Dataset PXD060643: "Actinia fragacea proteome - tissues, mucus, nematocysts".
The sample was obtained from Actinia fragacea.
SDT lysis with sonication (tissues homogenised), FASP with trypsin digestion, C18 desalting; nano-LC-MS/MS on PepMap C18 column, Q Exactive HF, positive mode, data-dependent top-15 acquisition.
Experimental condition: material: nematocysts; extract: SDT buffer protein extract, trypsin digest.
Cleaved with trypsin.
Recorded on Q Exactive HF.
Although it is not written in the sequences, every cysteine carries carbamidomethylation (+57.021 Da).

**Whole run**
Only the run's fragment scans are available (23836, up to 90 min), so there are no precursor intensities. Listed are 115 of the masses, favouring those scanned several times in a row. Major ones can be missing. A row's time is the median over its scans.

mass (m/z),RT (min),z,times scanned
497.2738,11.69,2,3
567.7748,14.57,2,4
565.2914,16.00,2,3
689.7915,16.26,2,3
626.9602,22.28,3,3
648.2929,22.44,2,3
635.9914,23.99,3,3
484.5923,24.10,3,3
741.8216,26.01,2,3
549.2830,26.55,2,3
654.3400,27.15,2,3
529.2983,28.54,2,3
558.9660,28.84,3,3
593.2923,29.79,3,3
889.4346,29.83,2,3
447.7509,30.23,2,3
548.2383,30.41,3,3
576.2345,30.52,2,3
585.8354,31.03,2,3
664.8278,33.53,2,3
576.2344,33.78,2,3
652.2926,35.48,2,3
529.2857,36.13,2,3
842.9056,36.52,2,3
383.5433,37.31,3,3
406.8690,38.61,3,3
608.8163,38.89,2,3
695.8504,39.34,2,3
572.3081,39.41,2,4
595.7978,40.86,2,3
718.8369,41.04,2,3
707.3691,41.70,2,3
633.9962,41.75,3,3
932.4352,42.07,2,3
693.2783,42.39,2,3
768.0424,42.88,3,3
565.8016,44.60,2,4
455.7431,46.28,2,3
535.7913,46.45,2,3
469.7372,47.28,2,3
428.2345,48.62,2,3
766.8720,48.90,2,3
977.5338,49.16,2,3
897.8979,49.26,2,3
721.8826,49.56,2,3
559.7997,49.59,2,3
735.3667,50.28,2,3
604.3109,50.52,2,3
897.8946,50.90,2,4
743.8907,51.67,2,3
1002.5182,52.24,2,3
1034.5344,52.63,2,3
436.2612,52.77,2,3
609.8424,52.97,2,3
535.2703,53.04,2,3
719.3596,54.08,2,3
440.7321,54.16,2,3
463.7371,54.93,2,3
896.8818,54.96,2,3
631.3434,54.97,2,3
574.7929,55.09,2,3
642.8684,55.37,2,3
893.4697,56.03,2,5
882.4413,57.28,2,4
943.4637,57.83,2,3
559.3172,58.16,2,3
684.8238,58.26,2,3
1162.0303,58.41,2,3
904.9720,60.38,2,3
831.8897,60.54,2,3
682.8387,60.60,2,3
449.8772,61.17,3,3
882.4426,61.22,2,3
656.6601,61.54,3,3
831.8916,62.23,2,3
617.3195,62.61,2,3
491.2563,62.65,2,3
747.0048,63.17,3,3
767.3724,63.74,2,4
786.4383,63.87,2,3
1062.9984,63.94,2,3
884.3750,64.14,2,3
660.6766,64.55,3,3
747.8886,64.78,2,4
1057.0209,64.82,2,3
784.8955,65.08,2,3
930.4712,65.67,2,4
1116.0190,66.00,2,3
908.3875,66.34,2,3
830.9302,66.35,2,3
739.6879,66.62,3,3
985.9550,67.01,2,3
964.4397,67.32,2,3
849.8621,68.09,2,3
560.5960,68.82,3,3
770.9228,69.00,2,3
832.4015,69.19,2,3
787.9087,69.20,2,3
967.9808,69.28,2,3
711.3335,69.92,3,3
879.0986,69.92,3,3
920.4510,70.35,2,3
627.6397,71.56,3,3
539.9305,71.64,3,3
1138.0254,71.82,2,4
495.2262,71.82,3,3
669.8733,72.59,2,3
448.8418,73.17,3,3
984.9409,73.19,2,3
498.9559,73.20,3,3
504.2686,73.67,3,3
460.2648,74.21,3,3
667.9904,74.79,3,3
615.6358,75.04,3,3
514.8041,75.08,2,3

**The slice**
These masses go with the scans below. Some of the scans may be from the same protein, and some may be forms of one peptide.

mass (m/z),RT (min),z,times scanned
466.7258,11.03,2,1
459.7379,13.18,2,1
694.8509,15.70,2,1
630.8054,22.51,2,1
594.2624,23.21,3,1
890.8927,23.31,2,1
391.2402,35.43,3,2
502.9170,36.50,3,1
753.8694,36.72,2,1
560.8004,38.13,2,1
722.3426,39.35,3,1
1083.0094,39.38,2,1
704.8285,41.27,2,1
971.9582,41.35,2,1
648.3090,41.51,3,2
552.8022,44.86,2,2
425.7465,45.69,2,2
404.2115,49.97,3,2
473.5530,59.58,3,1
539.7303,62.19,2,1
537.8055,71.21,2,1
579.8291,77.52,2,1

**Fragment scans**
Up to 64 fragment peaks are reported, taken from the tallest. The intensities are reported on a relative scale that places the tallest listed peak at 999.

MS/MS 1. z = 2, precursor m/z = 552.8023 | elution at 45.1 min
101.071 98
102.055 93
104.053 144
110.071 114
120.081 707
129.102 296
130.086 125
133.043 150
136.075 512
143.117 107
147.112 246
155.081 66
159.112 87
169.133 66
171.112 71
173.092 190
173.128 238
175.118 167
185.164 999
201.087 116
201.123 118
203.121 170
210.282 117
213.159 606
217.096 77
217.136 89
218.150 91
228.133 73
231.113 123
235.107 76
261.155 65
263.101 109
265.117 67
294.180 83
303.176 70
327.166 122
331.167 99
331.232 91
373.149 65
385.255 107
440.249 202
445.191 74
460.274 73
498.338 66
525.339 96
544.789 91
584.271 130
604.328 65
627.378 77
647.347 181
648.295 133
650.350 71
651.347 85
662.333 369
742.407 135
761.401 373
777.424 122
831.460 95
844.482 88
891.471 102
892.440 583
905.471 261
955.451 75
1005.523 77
Possible peptides:
- VLMVSDELAK | 99%
From: Spectrin alpha chain, non-erythrocytic 1-like (LOC116308157, A0A6P8J9G7, Actinia tenebrosa)
Peak assignments: 185.164 = a2, 213.159 = b2, 892.440 = y8, 761.401 = y7, 662.333 = y6, 129.102 = y1-H2O, 147.112 = y1, 104.053 = imm(M), 130.086 = y1-NH3, 201.123 = y2-NH3, 102.055 = imm(E), 331.232 = y3, 218.150 = y2, 1005.523 = y9, 445.191 = SDEL internal, 460.274 = y4

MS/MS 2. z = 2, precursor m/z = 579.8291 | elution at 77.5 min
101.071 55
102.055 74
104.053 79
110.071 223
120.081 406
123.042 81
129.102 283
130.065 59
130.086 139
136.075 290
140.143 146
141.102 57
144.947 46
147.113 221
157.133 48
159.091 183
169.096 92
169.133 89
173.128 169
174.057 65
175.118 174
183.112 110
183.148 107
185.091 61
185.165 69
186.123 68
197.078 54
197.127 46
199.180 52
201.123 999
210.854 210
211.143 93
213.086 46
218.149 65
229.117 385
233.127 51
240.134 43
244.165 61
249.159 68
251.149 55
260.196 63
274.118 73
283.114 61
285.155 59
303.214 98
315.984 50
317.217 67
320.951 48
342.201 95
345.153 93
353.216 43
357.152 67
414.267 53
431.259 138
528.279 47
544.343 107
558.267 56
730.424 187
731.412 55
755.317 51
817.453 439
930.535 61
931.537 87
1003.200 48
Possible peptides:
- DLISWINGIK | 99%
From: Spectrin alpha chain, non-erythrocytic 1-like (LOC116308157, A0A6P8J9G7, Actinia tenebrosa)
Peak assignments: 201.123 = a2, 817.453 = y7, 229.117 = b2, 129.102 = y1-H2O, 147.113 = y1, 730.424 = y6, 159.091 = imm(W), 130.086 = y1-NH3, 431.259 = y4, 544.343 = y5, 342.201 = b3, 317.217 = y3, 260.196 = y2, 930.535 = y8, 285.155 = ING internal

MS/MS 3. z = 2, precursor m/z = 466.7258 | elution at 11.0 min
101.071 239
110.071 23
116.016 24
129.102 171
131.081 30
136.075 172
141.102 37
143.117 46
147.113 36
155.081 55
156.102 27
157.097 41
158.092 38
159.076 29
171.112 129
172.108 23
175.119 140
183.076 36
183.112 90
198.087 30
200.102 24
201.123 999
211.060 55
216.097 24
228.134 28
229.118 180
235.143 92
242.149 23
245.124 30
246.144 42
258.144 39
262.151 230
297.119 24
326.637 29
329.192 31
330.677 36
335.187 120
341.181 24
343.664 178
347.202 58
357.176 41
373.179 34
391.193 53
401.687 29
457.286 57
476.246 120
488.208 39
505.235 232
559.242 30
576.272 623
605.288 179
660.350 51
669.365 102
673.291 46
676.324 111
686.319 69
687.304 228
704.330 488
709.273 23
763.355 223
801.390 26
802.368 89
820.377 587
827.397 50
Possible peptides:
- DLQANESR | 99%
From: Spectrin alpha chain, non-erythrocytic 1-like (LOC116308157, A0A6P8J9G7, Actinia tenebrosa)
Peak assignments: 201.123 = a2, 576.272 = y5, 704.330 = y6, 101.071 = imm(Q), 505.235 = y4, 262.151 = y2, 687.304 = y6-NH3, 229.118 = b2, 343.664 = y6-H2O²⁺, 175.119 = y1, 686.319 = y6-H2O, 391.193 = y3, 357.176 = b3, 488.208 = y4-NH3, 158.092 = y1-NH3, 373.179 = y3-H2O, 245.124 = y2-NH3, 559.242 = y5-NH3, 200.102 = QA internal, 172.108 = QA-CO internal, 242.149 = LQ internal

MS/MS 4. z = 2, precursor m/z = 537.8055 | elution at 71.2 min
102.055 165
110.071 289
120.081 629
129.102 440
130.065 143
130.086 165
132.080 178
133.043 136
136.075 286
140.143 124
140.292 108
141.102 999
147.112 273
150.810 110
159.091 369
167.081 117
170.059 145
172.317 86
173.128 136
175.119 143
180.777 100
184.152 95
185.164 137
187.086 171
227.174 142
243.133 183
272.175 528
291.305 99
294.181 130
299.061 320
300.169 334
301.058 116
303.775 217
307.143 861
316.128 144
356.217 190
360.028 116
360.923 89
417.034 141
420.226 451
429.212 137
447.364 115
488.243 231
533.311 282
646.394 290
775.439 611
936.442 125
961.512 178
Possible peptides:
- LWELLLCK | 99%
From: Spectrin alpha chain, non-erythrocytic 1-like (LOC116308157, A0A6P8J9G7, Actinia tenebrosa)
Peak assignments: 307.143 = y2, 775.439 = y6, 272.175 = a2, 420.226 = y3, 129.102 = y1-H2O, 159.091 = imm(W), 300.169 = b2, 646.394 = y5, 533.311 = y4, 147.112 = y1, 356.217 = ELL internal, 961.512 = y7, 130.086 = y1-NH3, 102.055 = imm(E), 429.212 = b3, 133.043 = imm(C(cam))

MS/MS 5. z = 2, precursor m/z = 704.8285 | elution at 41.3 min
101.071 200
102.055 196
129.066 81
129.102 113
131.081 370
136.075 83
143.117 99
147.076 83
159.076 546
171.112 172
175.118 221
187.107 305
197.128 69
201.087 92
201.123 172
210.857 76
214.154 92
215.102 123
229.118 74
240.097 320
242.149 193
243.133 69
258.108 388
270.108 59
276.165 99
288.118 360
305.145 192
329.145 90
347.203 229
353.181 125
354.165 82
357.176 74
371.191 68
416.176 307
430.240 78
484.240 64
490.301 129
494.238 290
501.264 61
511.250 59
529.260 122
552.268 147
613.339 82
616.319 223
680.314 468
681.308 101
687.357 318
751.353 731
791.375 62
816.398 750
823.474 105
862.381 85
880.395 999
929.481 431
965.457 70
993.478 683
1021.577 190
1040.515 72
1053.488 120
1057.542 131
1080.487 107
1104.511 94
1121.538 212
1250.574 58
Possible peptides:
- SAEQLEAWM(+15.99)ATR | 99%
From: Spectrin alpha chain, non-erythrocytic 1-like (LOC116308157, A0A6P8J9G7, Actinia tenebrosa)
Peak assignments: 880.395 = y7, 816.398 = y7-CH4SO, 751.353 = y6, 993.478 = y8, 159.076 = b2, 680.314 = y5, 929.481 = y8-CH4SO, 258.108 = EQ internal, 131.081 = a2, 288.118 = b3, 240.097 = EQ-H2O internal, 687.357 = y6-CH4SO, 416.176 = b4, 494.238 = y4, 347.203 = y3, 616.319 = y5-CH4SO, 175.118 = y1, 1121.538 = y9, 101.071 = imm(Q), 102.055 = imm(E), 242.149 = QL internal, 552.268 = y9-H2O²⁺, 1057.542 = y9-CH4SO, 353.181 = EQL-H2O internal, 529.260 = b5, 276.165 = y2, 1104.511 = y9-NH3, 201.087 = AE internal, 214.154 = QL-CO internal, 329.145 = AEQ internal, 862.381 = y7-H2O, 430.240 = y4-CH4SO, 243.133 = LE internal, 371.191 = EQL internal, 501.264 = a5, 511.250 = b5-H2O, 270.108 = b3-H2O, 1250.574 = y10

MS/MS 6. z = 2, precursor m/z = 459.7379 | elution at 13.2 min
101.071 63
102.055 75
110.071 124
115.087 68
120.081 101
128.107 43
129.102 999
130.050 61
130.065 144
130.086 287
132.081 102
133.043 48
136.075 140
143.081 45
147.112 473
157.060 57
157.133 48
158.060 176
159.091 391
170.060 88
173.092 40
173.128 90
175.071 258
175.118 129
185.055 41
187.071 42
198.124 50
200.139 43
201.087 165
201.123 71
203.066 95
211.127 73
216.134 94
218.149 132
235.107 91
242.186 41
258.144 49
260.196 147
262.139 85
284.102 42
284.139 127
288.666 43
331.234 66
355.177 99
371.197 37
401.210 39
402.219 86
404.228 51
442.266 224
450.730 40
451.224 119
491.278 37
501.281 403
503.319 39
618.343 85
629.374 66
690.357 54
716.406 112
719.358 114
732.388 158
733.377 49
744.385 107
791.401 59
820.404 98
Possible peptides:
- WNDLKDK | 99%
From: Spectrin alpha chain, non-erythrocytic 1-like (LOC116308157, A0A6P8J9G7, Actinia tenebrosa)
Peak assignments: 129.102 = y1-H2O, 147.112 = y1, 159.091 = imm(W), 130.086 = y1-NH3, 732.388 = y6, 451.224 = parent-NH3²⁺, 262.139 = y2, 618.343 = y5, 284.102 = b2-NH3, 450.730 = parent-H2O²⁺, 503.319 = y4

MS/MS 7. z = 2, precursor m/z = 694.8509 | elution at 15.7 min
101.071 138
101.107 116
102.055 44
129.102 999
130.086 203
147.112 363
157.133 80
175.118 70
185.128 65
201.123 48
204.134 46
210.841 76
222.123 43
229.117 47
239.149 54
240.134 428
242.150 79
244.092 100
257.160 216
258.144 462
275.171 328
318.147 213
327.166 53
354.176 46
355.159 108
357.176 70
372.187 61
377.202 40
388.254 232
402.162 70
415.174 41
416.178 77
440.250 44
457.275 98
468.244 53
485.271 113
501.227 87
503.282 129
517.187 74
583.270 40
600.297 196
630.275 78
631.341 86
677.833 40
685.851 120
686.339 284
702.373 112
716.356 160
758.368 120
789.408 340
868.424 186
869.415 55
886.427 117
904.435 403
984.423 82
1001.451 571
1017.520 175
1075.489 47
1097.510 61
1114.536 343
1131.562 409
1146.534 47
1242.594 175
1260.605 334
Possible peptides:
- KENLDSAQDIQK | 90%
From: Spectrin alpha chain, non-erythrocytic 1-like (LOC116308157, A0A6P8J9G7, Actinia tenebrosa)
Peak assignments: 129.102 = y1-H2O, 1001.451 = b9, 258.144 = b2, 240.134 = b2-H2O, 1131.562 = y10, 904.435 = y8, 147.112 = y1, 1114.536 = b10, 789.408 = y7, 1260.605 = y11, 275.171 = y2, 686.339 = parent-NH3²⁺, 388.254 = y3, 257.160 = y2-H2O, 130.086 = y1-NH3, 600.297 = b5, 1017.520 = y9, 1242.594 = b11, 101.071 = imm(Q), 503.282 = y4, 685.851 = parent-H2O²⁺, 758.368 = b7, 886.427 = b8, 101.107 = a1, 485.271 = b4, 702.373 = y6, 355.159 = b3-NH3, 244.092 = EN internal, 457.275 = a4, 501.227 = b9²⁺, 631.341 = y5, 984.423 = b9-NH3, 242.150 = IQ internal, 402.162 = DSAQ internal, 357.176 = ENL internal, 372.187 = b3, 1097.510 = b10-NH3, 468.244 = b4-NH3, 201.123 = LD-CO internal, 229.117 = LD internal, 354.176 = b3-H2O, 102.055 = imm(E), 583.270 = b5-NH3

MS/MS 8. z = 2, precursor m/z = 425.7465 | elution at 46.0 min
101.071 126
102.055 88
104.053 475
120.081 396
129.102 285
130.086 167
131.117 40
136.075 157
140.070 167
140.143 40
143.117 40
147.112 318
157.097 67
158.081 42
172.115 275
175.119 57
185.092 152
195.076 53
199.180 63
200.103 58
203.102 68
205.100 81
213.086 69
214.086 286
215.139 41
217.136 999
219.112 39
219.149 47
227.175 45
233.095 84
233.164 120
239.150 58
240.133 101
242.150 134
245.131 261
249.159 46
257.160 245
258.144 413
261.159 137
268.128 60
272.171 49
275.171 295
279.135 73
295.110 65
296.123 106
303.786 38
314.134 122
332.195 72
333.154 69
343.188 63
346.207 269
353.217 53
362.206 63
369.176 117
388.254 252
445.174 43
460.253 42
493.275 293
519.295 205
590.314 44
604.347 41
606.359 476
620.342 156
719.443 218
Possible peptides:
- MLLFAQK | 99%
From: Spectrin alpha chain, non-erythrocytic 1-like (LOC116308157, A0A6P8J9G7, Actinia tenebrosa)
Peak assignments: 217.136 = a2, 606.359 = y5, 104.053 = imm(M), 258.144 = y2-NH3, 120.081 = imm(F), 147.112 = y1, 275.171 = y2, 493.275 = y4, 129.102 = y1-H2O, 346.207 = y3, 245.131 = b2, 257.160 = y2-H2O, 719.443 = y6, 130.086 = y1-NH3, 261.159 = LF internal, 101.071 = imm(Q), 233.164 = LF-CO internal, 332.195 = LFA internal, 199.180 = LL-CO internal, 200.103 = AQ internal, 227.175 = LL internal, 460.253 = LFAQ internal, 219.112 = FA internal

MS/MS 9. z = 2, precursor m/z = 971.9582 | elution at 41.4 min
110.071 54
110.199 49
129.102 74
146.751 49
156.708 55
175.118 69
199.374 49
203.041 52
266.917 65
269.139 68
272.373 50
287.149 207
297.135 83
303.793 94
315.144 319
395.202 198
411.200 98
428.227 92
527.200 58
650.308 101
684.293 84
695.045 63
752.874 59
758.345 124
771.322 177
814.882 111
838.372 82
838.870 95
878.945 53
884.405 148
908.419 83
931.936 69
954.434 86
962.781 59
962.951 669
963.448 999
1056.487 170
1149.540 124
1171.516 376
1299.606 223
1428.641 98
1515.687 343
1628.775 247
Possible peptides:
- QWISEKDTALSSSDYGR | 99%
From: Spectrin alpha chain, non-erythrocytic 1-like (LOC116308157, A0A6P8J9G7, Actinia tenebrosa)
Peak assignments: 963.448 = parent-NH3²⁺, 962.951 = parent-H2O²⁺, 1171.516 = y11, 1515.687 = y14, 315.144 = b2, 1628.775 = y15, 1299.606 = y12, 287.149 = a2, 395.202 = y3, 771.322 = y7, 1056.487 = y10, 884.405 = y8, 758.345 = y14²⁺, 814.882 = y15²⁺, 650.308 = y12²⁺, 411.200 = b3-NH3, 1428.641 = y13, 428.227 = b3, 684.293 = y6, 297.135 = b2-H2O, 175.118 = y1

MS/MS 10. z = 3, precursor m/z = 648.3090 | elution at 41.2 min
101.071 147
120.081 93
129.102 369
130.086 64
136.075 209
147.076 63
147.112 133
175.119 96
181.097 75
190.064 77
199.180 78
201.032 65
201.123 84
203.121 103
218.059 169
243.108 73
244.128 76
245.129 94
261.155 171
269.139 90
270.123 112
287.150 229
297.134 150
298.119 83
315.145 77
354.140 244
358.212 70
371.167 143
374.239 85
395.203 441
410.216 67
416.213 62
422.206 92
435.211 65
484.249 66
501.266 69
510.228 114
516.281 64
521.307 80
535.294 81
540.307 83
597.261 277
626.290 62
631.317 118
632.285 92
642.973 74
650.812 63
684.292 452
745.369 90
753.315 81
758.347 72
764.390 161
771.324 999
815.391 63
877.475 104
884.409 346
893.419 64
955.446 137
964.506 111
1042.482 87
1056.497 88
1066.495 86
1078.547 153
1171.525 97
The same neutral mass as scan 9, at another charge and at about the same time. Recurring here: that scan's y1, y3, y6, y7, y8, y10, y11 and y14²⁺.
Possible peptides:
- QWISEKDTALSSSDYGR | 99%
From: Spectrin alpha chain, non-erythrocytic 1-like (LOC116308157, A0A6P8J9G7, Actinia tenebrosa)
Peak assignments: 771.324 = y7, 684.292 = y6, 395.203 = y3, 884.409 = y8, 597.261 = y5, 287.150 = a2, 136.075 = imm(Y), 297.134 = b2-H2O, 101.071 = a1, 955.446 = y9, 510.228 = y4, 1171.525 = y11, 175.119 = y1, 1056.497 = y10, 1042.482 = b9-NH3, 201.123 = IS internal, 298.119 = b2-NH3, 753.315 = y7-H2O, 315.145 = b2, 244.128 = KD internal, 758.347 = y14²⁺, 410.216 = b3-H2O, 435.211 = b7-H2O²⁺, 416.213 = KDTA internal, 626.290 = b5-H2O

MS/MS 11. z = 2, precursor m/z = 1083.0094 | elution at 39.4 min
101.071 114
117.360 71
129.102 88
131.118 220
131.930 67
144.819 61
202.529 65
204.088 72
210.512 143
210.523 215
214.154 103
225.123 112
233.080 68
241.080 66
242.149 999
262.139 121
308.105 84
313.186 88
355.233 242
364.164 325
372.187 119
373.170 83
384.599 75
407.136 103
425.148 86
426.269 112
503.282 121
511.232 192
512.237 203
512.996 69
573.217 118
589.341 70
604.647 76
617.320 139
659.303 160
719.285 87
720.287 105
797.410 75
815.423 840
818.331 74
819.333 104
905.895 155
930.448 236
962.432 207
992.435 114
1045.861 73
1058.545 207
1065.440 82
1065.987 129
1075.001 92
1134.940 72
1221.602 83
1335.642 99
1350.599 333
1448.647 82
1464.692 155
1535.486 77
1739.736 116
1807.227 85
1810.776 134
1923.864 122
Possible peptides:
- LQIACDENYKDPTNLQDK | 99%
From: Spectrin alpha chain, non-erythrocytic 1-like (LOC116308157, A0A6P8J9G7, Actinia tenebrosa)
Peak assignments: 242.149 = b2, 815.423 = y7, 1350.599 = b11, 355.233 = b3, 930.448 = y8, 962.432 = y16²⁺, 1058.545 = y9, 1464.692 = y12, 905.895 = y15²⁺, 617.320 = y5, 1810.776 = y15, 1923.864 = y16, 503.282 = y4, 262.139 = y2, 372.187 = y3-H2O, 1739.736 = y14, 101.071 = imm(Q), 426.269 = b4, 225.123 = b2-NH3, 214.154 = a2, 1335.642 = y11, 313.186 = QIA internal, 129.102 = y1-H2O, 373.170 = y3-NH3, 1221.602 = y10, 797.410 = y7-H2O

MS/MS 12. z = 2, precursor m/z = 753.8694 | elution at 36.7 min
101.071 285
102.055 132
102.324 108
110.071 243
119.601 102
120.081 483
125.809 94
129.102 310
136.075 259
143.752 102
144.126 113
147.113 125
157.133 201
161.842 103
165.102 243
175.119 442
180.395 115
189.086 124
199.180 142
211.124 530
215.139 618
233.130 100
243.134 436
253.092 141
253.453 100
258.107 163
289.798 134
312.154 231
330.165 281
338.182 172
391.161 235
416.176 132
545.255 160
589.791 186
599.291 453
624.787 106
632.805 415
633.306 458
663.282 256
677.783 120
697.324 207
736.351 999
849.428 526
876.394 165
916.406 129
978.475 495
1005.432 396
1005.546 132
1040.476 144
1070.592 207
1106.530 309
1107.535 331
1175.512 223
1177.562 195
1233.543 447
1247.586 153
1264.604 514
Possible peptides:
- LESAQEIHNFYR | 99%
From: Spectrin alpha chain, non-erythrocytic 1-like (LOC116308157, A0A6P8J9G7, Actinia tenebrosa)
Peak assignments: 736.351 = y5, 215.139 = a2, 849.428 = y6, 1264.604 = y10, 978.475 = y7, 120.081 = imm(F), 633.306 = y10²⁺ M+1, 599.291 = y4, 175.119 = y1, 243.134 = b2, 632.805 = y10²⁺, 1107.535 = y8 M+1, 1106.530 = y8, 101.071 = imm(Q), 330.165 = b3, 136.075 = imm(Y), 110.071 = imm(H), 312.154 = b3-H2O, 697.324 = y11²⁺, 1177.562 = y9, 338.182 = y2, 258.107 = QE internal, 545.255 = y8-NH3²⁺, 1247.586 = y10-NH3, 416.176 = ESAQ internal, 102.055 = imm(E)

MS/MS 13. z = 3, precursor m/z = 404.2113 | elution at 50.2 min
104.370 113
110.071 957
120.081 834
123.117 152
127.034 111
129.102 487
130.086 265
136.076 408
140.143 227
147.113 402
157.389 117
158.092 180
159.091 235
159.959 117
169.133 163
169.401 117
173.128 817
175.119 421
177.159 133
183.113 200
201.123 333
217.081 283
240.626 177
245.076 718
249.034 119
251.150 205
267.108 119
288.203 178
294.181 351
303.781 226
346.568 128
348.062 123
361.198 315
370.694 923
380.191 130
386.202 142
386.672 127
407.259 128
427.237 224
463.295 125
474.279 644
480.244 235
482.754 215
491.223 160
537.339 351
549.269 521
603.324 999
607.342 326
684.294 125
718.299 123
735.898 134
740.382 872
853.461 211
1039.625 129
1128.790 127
Possible peptides:
- LDELHELWR | 99%
From: Spectrin alpha chain, non-erythrocytic 1-like (LOC116308157, A0A6P8J9G7, Actinia tenebrosa)
Peak assignments: 603.324 = y4, 110.071 = imm(H), 370.694 = y5²⁺, 740.382 = y5, 245.076 = DE internal, 474.279 = y3, 549.269 = y8²⁺, 175.119 = y1, 201.123 = a2, 361.198 = y2, 217.081 = DE-CO internal, 159.091 = imm(W), 427.237 = y6²⁺, 482.754 = y7-H2O²⁺, 853.461 = y6, 251.150 = LH internal, 158.092 = y1-NH3, 380.191 = ELH internal, 267.108 = HE internal

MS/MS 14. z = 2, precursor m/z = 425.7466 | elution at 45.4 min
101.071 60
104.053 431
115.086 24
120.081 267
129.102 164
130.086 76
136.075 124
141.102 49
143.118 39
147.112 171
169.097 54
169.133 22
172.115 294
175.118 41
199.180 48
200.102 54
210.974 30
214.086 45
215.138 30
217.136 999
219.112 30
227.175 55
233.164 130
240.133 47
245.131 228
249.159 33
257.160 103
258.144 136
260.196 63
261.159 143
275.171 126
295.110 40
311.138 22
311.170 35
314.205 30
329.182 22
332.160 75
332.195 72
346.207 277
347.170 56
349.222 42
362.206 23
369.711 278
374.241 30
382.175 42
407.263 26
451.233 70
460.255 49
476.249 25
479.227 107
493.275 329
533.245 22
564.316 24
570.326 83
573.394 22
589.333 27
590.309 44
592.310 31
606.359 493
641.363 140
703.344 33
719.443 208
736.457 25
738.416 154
Same precursor as scan 8. Shared peaks include scan 8's b2, y1, y2, y3, y4, y5 and y6.
Possible peptides:
- MLLFAQK | 99%
From: Spectrin alpha chain, non-erythrocytic 1-like (LOC116308157, A0A6P8J9G7, Actinia tenebrosa)
Peak assignments: 217.136 = a2, 606.359 = y5, 104.053 = imm(M), 493.275 = y4, 346.207 = y3, 120.081 = imm(F), 245.131 = b2, 719.443 = y6, 147.112 = y1, 129.102 = y1-H2O, 261.159 = LF internal, 258.144 = y2-NH3, 233.164 = LF-CO internal, 275.171 = y2, 257.160 = y2-H2O, 130.086 = y1-NH3, 332.195 = LFA internal, 101.071 = imm(Q), 347.170 = FAQ internal, 227.175 = LL internal, 200.102 = AQ internal, 460.255 = LFAQ internal, 199.180 = LL-CO internal, 374.241 = LLF internal, 219.112 = FA internal, 589.333 = y5-NH3, 476.249 = y4-NH3, 329.182 = y3-NH3
Further peaks fit a co-eluting peptide: IPAYFIK (2+, m/z 426.26): 260.196 = y2, 407.263 = y3, 570.326 = y4, 592.310 = b5, 641.363 = y5, 738.416 = y6

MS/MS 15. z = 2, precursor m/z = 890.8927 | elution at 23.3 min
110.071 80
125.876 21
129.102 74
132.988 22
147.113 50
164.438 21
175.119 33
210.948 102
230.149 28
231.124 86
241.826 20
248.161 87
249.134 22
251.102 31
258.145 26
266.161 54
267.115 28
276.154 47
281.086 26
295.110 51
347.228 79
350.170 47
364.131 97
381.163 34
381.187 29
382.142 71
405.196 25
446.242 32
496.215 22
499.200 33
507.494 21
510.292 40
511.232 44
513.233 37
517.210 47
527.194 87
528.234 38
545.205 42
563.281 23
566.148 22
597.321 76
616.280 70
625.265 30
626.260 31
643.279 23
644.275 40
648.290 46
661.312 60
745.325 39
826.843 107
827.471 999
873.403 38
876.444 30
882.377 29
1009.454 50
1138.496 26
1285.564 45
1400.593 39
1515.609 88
Possible peptides:
- KHDDFENSFGAQEEK | 99%
From: Spectrin alpha chain, non-erythrocytic 1-like (LOC116308157, A0A6P8J9G7, Actinia tenebrosa)
Peak assignments: 826.843 = y14²⁺, 1515.609 = y13, 110.071 = imm(H), 129.102 = y1-H2O, 661.312 = y6, 266.161 = b2, 147.113 = y1, 1009.454 = y9, 276.154 = y2, 1285.564 = y11, 1400.593 = y12, 626.260 = b5-NH3, 625.265 = b5-H2O, 882.377 = parent-NH3²⁺, 381.187 = b3, 258.145 = y2-H2O, 1138.496 = y10, 405.196 = y3, 643.279 = b5, 249.134 = b2-NH3, 496.215 = b4

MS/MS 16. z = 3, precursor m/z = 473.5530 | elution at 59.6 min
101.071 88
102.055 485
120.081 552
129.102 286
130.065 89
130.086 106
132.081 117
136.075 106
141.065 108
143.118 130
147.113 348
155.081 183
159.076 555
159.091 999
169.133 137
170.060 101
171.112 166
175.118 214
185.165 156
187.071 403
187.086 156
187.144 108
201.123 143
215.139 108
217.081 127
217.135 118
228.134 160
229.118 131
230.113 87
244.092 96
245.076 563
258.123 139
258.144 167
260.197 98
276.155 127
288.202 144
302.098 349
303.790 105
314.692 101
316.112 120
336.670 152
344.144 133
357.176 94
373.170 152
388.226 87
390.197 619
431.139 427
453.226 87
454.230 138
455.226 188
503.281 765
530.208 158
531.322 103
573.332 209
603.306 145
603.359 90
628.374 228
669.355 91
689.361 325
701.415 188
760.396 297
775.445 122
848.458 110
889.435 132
Possible peptides:
- DADEVEAWINEK | 99%
From: Spectrin alpha chain, non-erythrocytic 1-like (LOC116308157, A0A6P8J9G7, Actinia tenebrosa)
Peak assignments: 159.091 = imm(W), 503.281 = y4, 390.197 = y3, 245.076 = DE internal, 159.076 = a2, 102.055 = imm(E), 431.139 = b4, 187.071 = b2, 302.098 = b3, 147.113 = y1, 689.361 = y5, 760.396 = y6, 129.102 = y1-H2O, 258.144 = y2-H2O, 228.134 = IN internal, 530.208 = b5, 187.086 = y3-NH3²⁺, 336.670 = y5-NH3²⁺, 373.170 = y3-NH3, 201.123 = EV-CO internal, 258.123 = AW internal, 344.144 = DEV internal, 889.435 = y7, 229.118 = EV internal, 276.155 = y2, 217.081 = DE-CO internal, 316.112 = ADE internal, 130.086 = y1-NH3, 244.092 = NE internal, 357.176 = INE internal

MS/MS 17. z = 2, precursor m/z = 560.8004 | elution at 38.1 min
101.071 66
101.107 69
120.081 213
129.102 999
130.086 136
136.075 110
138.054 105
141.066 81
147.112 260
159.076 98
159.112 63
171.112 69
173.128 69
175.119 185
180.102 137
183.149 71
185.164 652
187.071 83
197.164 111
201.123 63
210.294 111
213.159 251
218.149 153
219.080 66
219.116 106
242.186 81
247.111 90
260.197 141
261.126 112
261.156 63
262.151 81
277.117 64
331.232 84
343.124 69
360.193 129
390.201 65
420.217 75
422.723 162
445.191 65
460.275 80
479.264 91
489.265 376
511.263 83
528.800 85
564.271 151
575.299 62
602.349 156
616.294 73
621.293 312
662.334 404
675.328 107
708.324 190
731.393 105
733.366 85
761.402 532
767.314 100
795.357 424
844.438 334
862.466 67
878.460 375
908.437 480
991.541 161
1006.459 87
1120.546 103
Compared with scan 1, the neutral mass is about 16.00 Da heavier. The peaks in common include that scan's b2, y1, y2, y3, y4, y6 and y7. Moved by the same mass: scan 1's y8 to 908.437.
Possible peptides:
- VLM(+15.99)VSDELAK | 99%
From: Spectrin alpha chain, non-erythrocytic 1-like (LOC116308157, A0A6P8J9G7, Actinia tenebrosa)
Peak assignments: 129.102 = y1-H2O, 185.164 = a2, 761.402 = y7, 908.437 = y8, 662.334 = y6, 844.438 = y8-CH4SO, 147.112 = y1, 213.159 = b2, 218.149 = y2, 130.086 = y1-NH3, 360.193 = b3, 479.264 = y9-CH4SO²⁺, 528.800 = parent-CH4SO²⁺, 331.232 = y3, 511.263 = y9²⁺, 460.275 = y4, 101.107 = imm(K), 445.191 = SDEL internal, 201.123 = y2-NH3, 575.299 = y5
Further peaks fit a co-eluting peptide: KLFELPSSAK (2+, m/z 560.32): 242.186 = b2, 489.265 = y5, 602.349 = y6, 731.393 = y7, 878.460 = y8, 991.541 = y9

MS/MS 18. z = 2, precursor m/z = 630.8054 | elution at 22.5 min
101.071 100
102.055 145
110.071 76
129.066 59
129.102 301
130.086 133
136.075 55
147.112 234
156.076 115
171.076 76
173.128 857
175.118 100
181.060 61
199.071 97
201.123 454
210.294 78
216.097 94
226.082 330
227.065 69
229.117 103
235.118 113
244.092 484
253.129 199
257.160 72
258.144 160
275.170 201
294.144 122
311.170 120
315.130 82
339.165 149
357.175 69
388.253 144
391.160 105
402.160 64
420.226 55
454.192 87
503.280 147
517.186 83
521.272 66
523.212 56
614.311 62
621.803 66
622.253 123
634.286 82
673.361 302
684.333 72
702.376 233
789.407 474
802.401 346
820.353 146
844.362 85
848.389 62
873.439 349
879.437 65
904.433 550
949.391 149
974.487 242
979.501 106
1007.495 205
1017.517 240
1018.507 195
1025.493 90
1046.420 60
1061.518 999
Relative to scan 7, this peptide measures about 128.09 Da lighter. The peaks in common include scan 7's y1, y2, y3, y4, y6, y7, y8 and y9. Moved by the same mass: scan 7's b3 to 244.092 (b2 here), b4 to 357.175 (b3 here).
Possible peptides:
- ENLDSAQDIQK | 99%
From: Spectrin alpha chain, non-erythrocytic 1-like (LOC116308157, A0A6P8J9G7, Actinia tenebrosa)
Peak assignments: 904.433 = y8, 244.092 = b2, 789.407 = y7, 226.082 = b2-H2O, 129.102 = y1-H2O, 1017.517 = y9, 147.112 = y1, 702.376 = y6, 275.170 = y2, 258.144 = y2-NH3, 339.165 = b3-H2O, 503.280 = y4, 102.055 = a1, 388.253 = y3, 130.086 = y1-NH3, 101.071 = imm(Q), 216.097 = a2, 454.192 = b4-H2O, 315.130 = AQD internal, 257.160 = y2-H2O, 227.065 = b2-NH3, 357.175 = b3, 621.803 = parent-H2O²⁺, 402.160 = DSAQ internal, 614.311 = y5-NH3
Further peaks fit a co-eluting peptide: TVSTAEGQELAR (2+, m/z 631.32): 175.118 = y1, 201.123 = b2, 673.361 = y6, 802.401 = y7, 873.439 = y8, 974.487 = y9, 1061.518 = y10

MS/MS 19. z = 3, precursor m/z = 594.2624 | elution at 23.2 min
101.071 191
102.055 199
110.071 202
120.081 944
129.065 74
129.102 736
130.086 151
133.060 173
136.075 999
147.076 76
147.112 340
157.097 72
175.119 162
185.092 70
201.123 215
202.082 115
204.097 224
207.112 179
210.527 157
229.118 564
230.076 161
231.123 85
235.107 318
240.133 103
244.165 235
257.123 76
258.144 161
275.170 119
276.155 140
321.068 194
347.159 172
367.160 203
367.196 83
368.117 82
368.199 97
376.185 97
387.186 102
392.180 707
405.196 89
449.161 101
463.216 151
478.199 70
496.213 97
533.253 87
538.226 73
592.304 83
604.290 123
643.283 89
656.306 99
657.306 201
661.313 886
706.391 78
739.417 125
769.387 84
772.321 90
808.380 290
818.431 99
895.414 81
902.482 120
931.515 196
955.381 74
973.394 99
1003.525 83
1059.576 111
The same neutral mass as scan 15, at another charge and at about the same time. Shared peaks include scan 15's b4, b5, y1, y2, y3 and y6.
Possible peptides:
- KHDDFENSFGAQEEK | 99%
From: Spectrin alpha chain, non-erythrocytic 1-like (LOC116308157, A0A6P8J9G7, Actinia tenebrosa)
Peak assignments: 120.081 = imm(F), 661.313 = y6, 129.102 = y1-H2O, 147.112 = y1, 808.380 = y7, 110.071 = imm(H), 102.055 = imm(E), 101.071 = imm(Q), 258.144 = y2-H2O, 130.086 = y1-NH3, 276.155 = y2, 604.290 = y5, 387.186 = y3-H2O, 973.394 = b8, 496.213 = b4, 772.321 = b6, 405.196 = y3, 643.283 = b5, 533.253 = y4, 368.117 = HDD internal, 895.414 = y8, 257.123 = GAQ internal, 955.381 = b8-H2O, 478.199 = b4-H2O

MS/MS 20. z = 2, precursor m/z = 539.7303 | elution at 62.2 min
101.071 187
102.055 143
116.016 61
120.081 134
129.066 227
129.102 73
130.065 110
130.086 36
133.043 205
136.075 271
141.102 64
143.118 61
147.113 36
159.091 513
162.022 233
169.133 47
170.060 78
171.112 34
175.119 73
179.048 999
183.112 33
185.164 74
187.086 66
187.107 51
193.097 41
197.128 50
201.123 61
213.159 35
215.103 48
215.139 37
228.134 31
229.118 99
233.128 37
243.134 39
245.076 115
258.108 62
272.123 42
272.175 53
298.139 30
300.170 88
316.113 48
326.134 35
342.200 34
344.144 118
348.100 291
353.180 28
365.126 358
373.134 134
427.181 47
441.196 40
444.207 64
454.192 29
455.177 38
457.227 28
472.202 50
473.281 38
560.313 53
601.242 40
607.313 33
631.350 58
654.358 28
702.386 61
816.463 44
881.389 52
Possible peptides:
- GAEDVELWC | 99%
From: Spectrin alpha chain, non-erythrocytic 1-like (LOC116308157, A0A6P8J9G7, Actinia tenebrosa)
Peak assignments: 179.048 = y1, 159.091 = imm(W), 365.126 = y2, 129.066 = b2, 133.043 = imm(C(cam)), 101.071 = a2, 102.055 = imm(E), 373.134 = b4, 344.144 = EDV internal, 245.076 = ED internal, 229.118 = VE internal, 300.170 = LW internal, 444.207 = a5, 258.108 = b3, 201.123 = VE-CO internal, 272.175 = LW-CO internal, 187.107 = DV-CO internal, 472.202 = b5, 316.113 = AED internal, 215.103 = DV internal, 601.242 = b6, 243.134 = EL internal, 215.139 = EL-CO internal, 326.134 = EDV-H2O internal, 342.200 = VEL internal, 454.192 = b5-H2O, 457.227 = DVEL internal

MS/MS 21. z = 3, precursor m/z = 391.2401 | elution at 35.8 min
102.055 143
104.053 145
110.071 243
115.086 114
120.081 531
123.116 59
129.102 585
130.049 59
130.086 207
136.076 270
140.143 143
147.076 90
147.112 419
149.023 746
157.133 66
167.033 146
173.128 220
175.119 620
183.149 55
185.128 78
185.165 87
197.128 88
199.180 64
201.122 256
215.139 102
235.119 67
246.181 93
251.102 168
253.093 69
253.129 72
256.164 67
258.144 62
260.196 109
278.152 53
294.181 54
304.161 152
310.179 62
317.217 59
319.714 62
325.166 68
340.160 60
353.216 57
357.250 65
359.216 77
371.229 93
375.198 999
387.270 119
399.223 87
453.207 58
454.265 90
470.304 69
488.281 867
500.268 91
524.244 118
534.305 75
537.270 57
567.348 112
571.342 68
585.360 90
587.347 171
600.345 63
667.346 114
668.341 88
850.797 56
Possible peptides:
- IKELTVLAER | 99%
From: Spectrin alpha chain, non-erythrocytic 1-like (LOC116308157, A0A6P8J9G7, Actinia tenebrosa)
Peak assignments: 375.198 = y3, 488.281 = y4, 175.119 = y1, 587.347 = y5, 304.161 = y2, 102.055 = imm(E), 567.348 = b5-H2O, 371.229 = b3, 585.360 = b5, 353.216 = b3-H2O, 294.181 = y5²⁺

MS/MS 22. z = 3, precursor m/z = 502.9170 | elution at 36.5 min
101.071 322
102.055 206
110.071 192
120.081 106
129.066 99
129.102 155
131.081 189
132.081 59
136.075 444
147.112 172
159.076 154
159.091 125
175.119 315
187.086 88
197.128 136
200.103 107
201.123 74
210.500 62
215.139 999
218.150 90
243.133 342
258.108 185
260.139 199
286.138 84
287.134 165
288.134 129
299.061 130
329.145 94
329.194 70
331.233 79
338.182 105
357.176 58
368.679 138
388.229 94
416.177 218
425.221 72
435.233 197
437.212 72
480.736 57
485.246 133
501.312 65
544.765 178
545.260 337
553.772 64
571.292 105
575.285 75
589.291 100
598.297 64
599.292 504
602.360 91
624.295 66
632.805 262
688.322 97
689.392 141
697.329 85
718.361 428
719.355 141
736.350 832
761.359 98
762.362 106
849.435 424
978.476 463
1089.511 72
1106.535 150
The same neutral mass as scan 12, in a different charge state and at about the same time. Recurring here: that scan's y2, y4, y5, y6, y7, y8, y10²⁺ and y11²⁺.
Possible peptides:
- LESAQEIHNFYR | 99%
From: Spectrin alpha chain, non-erythrocytic 1-like (LOC116308157, A0A6P8J9G7, Actinia tenebrosa)
Peak assignments: 215.139 = a2, 736.350 = y5, 599.292 = y4, 978.476 = y7, 136.075 = imm(Y), 849.435 = y6, 243.133 = b2, 545.260 = y8-NH3²⁺, 101.071 = imm(Q), 175.119 = y1, 632.805 = y10²⁺, 416.177 = ESAQ internal, 102.055 = imm(E), 110.071 = imm(H), 131.081 = SA-CO internal, 258.108 = QE internal, 544.765 = y8-H2O²⁺, 287.134 = SAQ internal, 159.076 = SA internal, 1106.535 = y8, 368.679 = y5²⁺, 485.246 = y3, 200.103 = AQ internal, 120.081 = imm(F), 338.182 = y2, 589.291 = y9²⁺, 688.322 = y11-H2O²⁺, 329.145 = AQE internal, 697.329 = y11²⁺, 425.221 = y6²⁺, 1089.511 = y8-NH3, 624.295 = y10-NH3²⁺, 553.772 = y8²⁺, 480.736 = y7-H2O²⁺

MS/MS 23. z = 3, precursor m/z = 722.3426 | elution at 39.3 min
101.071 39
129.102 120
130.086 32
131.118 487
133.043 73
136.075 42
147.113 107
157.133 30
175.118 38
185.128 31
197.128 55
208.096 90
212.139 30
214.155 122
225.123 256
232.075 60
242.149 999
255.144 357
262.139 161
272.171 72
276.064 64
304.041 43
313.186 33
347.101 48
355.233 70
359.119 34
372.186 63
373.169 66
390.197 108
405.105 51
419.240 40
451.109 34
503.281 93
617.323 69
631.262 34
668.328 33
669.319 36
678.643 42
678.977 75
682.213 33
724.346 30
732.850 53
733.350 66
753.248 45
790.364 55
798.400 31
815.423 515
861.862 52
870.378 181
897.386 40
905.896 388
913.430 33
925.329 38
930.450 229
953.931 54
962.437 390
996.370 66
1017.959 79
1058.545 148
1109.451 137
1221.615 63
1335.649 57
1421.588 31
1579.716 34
Same neutral mass as scan 11, in a different charge state and at about the same time. The peaks in common include that scan's y5, y7, y8, y9, y10, y11, y15²⁺ and y16²⁺.
Possible peptides:
- LQIACDENYKDPTNLQDK | 99%
From: Spectrin alpha chain, non-erythrocytic 1-like (LOC116308157, A0A6P8J9G7, Actinia tenebrosa)
Peak assignments: 242.149 = b2, 815.423 = y7, 962.437 = y16²⁺, 905.896 = y15²⁺, 225.123 = b2-NH3, 930.450 = y8, 870.378 = y14²⁺, 262.139 = y2, 1058.545 = y9, 214.155 = a2, 129.102 = y1-H2O, 390.197 = y3, 147.113 = y1, 503.281 = y4, 1017.959 = y17-NH3²⁺, 133.043 = imm(C(cam)), 355.233 = b3, 617.323 = y5, 373.169 = y3-NH3, 733.350 = y12²⁺ M+1, 276.064 = CD internal, 372.186 = y3-H2O, 1221.615 = y10, 232.075 = AC internal, 1335.649 = y11, 790.364 = y13²⁺, 953.931 = y16-NH3²⁺, 732.850 = y12²⁺, 861.862 = y14-NH3²⁺, 405.105 = CDE internal, 347.101 = ACD internal, 136.075 = imm(Y), 897.386 = y15-NH3²⁺, 101.071 = imm(Q), 669.319 = PTNLQD internal, 359.119 = DEN internal, 1579.716 = y13, 913.430 = y8-NH3, 313.186 = QIA internal, 668.328 = y11²⁺, 130.086 = y1-NH3, 185.128 = IA internal, 798.400 = y7-NH3, 157.133 = IA-CO internal

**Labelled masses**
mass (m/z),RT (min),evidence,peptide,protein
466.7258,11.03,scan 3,DLQANESR,"Spectrin alpha chain, non-erythrocytic 1-like (A0A6P8J9G7)"
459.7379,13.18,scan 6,WNDLKDK,"Spectrin alpha chain, non-erythrocytic 1-like (A0A6P8J9G7)"
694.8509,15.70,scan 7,KENLDSAQDIQK,"Spectrin alpha chain, non-erythrocytic 1-like (A0A6P8J9G7)"
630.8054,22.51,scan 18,ENLDSAQDIQK,"Spectrin alpha chain, non-erythrocytic 1-like (A0A6P8J9G7)"
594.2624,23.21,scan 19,KHDDFENSFGAQEEK,"Spectrin alpha chain, non-erythrocytic 1-like (A0A6P8J9G7)"
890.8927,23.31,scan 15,KHDDFENSFGAQEEK,"Spectrin alpha chain, non-erythrocytic 1-like (A0A6P8J9G7)"
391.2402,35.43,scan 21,IKELTVLAER,"Spectrin alpha chain, non-erythrocytic 1-like (A0A6P8J9G7)"
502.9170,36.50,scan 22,LESAQEIHNFYR,"Spectrin alpha chain, non-erythrocytic 1-like (A0A6P8J9G7)"
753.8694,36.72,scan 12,LESAQEIHNFYR,"Spectrin alpha chain, non-erythrocytic 1-like (A0A6P8J9G7)"
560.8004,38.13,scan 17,VLM(+15.99)VSDELAK,"Spectrin alpha chain, non-erythrocytic 1-like (A0A6P8J9G7)"
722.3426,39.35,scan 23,LQIACDENYKDPTNLQDK,"Spectrin alpha chain, non-erythrocytic 1-like (A0A6P8J9G7)"
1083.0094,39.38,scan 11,LQIACDENYKDPTNLQDK,"Spectrin alpha chain, non-erythrocytic 1-like (A0A6P8J9G7)"
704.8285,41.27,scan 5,SAEQLEAWM(+15.99)ATR,"Spectrin alpha chain, non-erythrocytic 1-like (A0A6P8J9G7)"
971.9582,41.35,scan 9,QWISEKDTALSSSDYGR,"Spectrin alpha chain, non-erythrocytic 1-like (A0A6P8J9G7)"
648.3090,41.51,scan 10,QWISEKDTALSSSDYGR,"Spectrin alpha chain, non-erythrocytic 1-like (A0A6P8J9G7)"
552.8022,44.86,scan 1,VLMVSDELAK,"Spectrin alpha chain, non-erythrocytic 1-like (A0A6P8J9G7)"
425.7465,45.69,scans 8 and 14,MLLFAQK,"Spectrin alpha chain, non-erythrocytic 1-like (A0A6P8J9G7)"
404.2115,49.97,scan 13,LDELHELWR,"Spectrin alpha chain, non-erythrocytic 1-like (A0A6P8J9G7)"
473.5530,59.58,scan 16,DADEVEAWINEK,"Spectrin alpha chain, non-erythrocytic 1-like (A0A6P8J9G7)"
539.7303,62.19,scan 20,GAEDVELWC,"Spectrin alpha chain, non-erythrocytic 1-like (A0A6P8J9G7)"
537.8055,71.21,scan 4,LWELLLCK,"Spectrin alpha chain, non-erythrocytic 1-like (A0A6P8J9G7)"
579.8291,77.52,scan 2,DLISWINGIK,"Spectrin alpha chain, non-erythrocytic 1-like (A0A6P8J9G7)"

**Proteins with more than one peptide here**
- Scans 1, 2, 3, 4, 5, 6, 7, 8, 9, 10, 11, 12, 13, 14, 15, 16, 17, 18, 19, 20, 21, 22 and 23: 17 peptides of Spectrin alpha chain, non-erythrocytic 1-like (LOC116308157, A0A6P8J9G7, Actinia tenebrosa). These scans cover residues 55-84, 133-140, 147-153, 200-207, 254-265, 385-394, 511-525, 656-664, 689-697, 875-881, 1130-1139, 1173-1184, 1194-1210, 1297-1306 and 1400-1411 of its 2414 residues.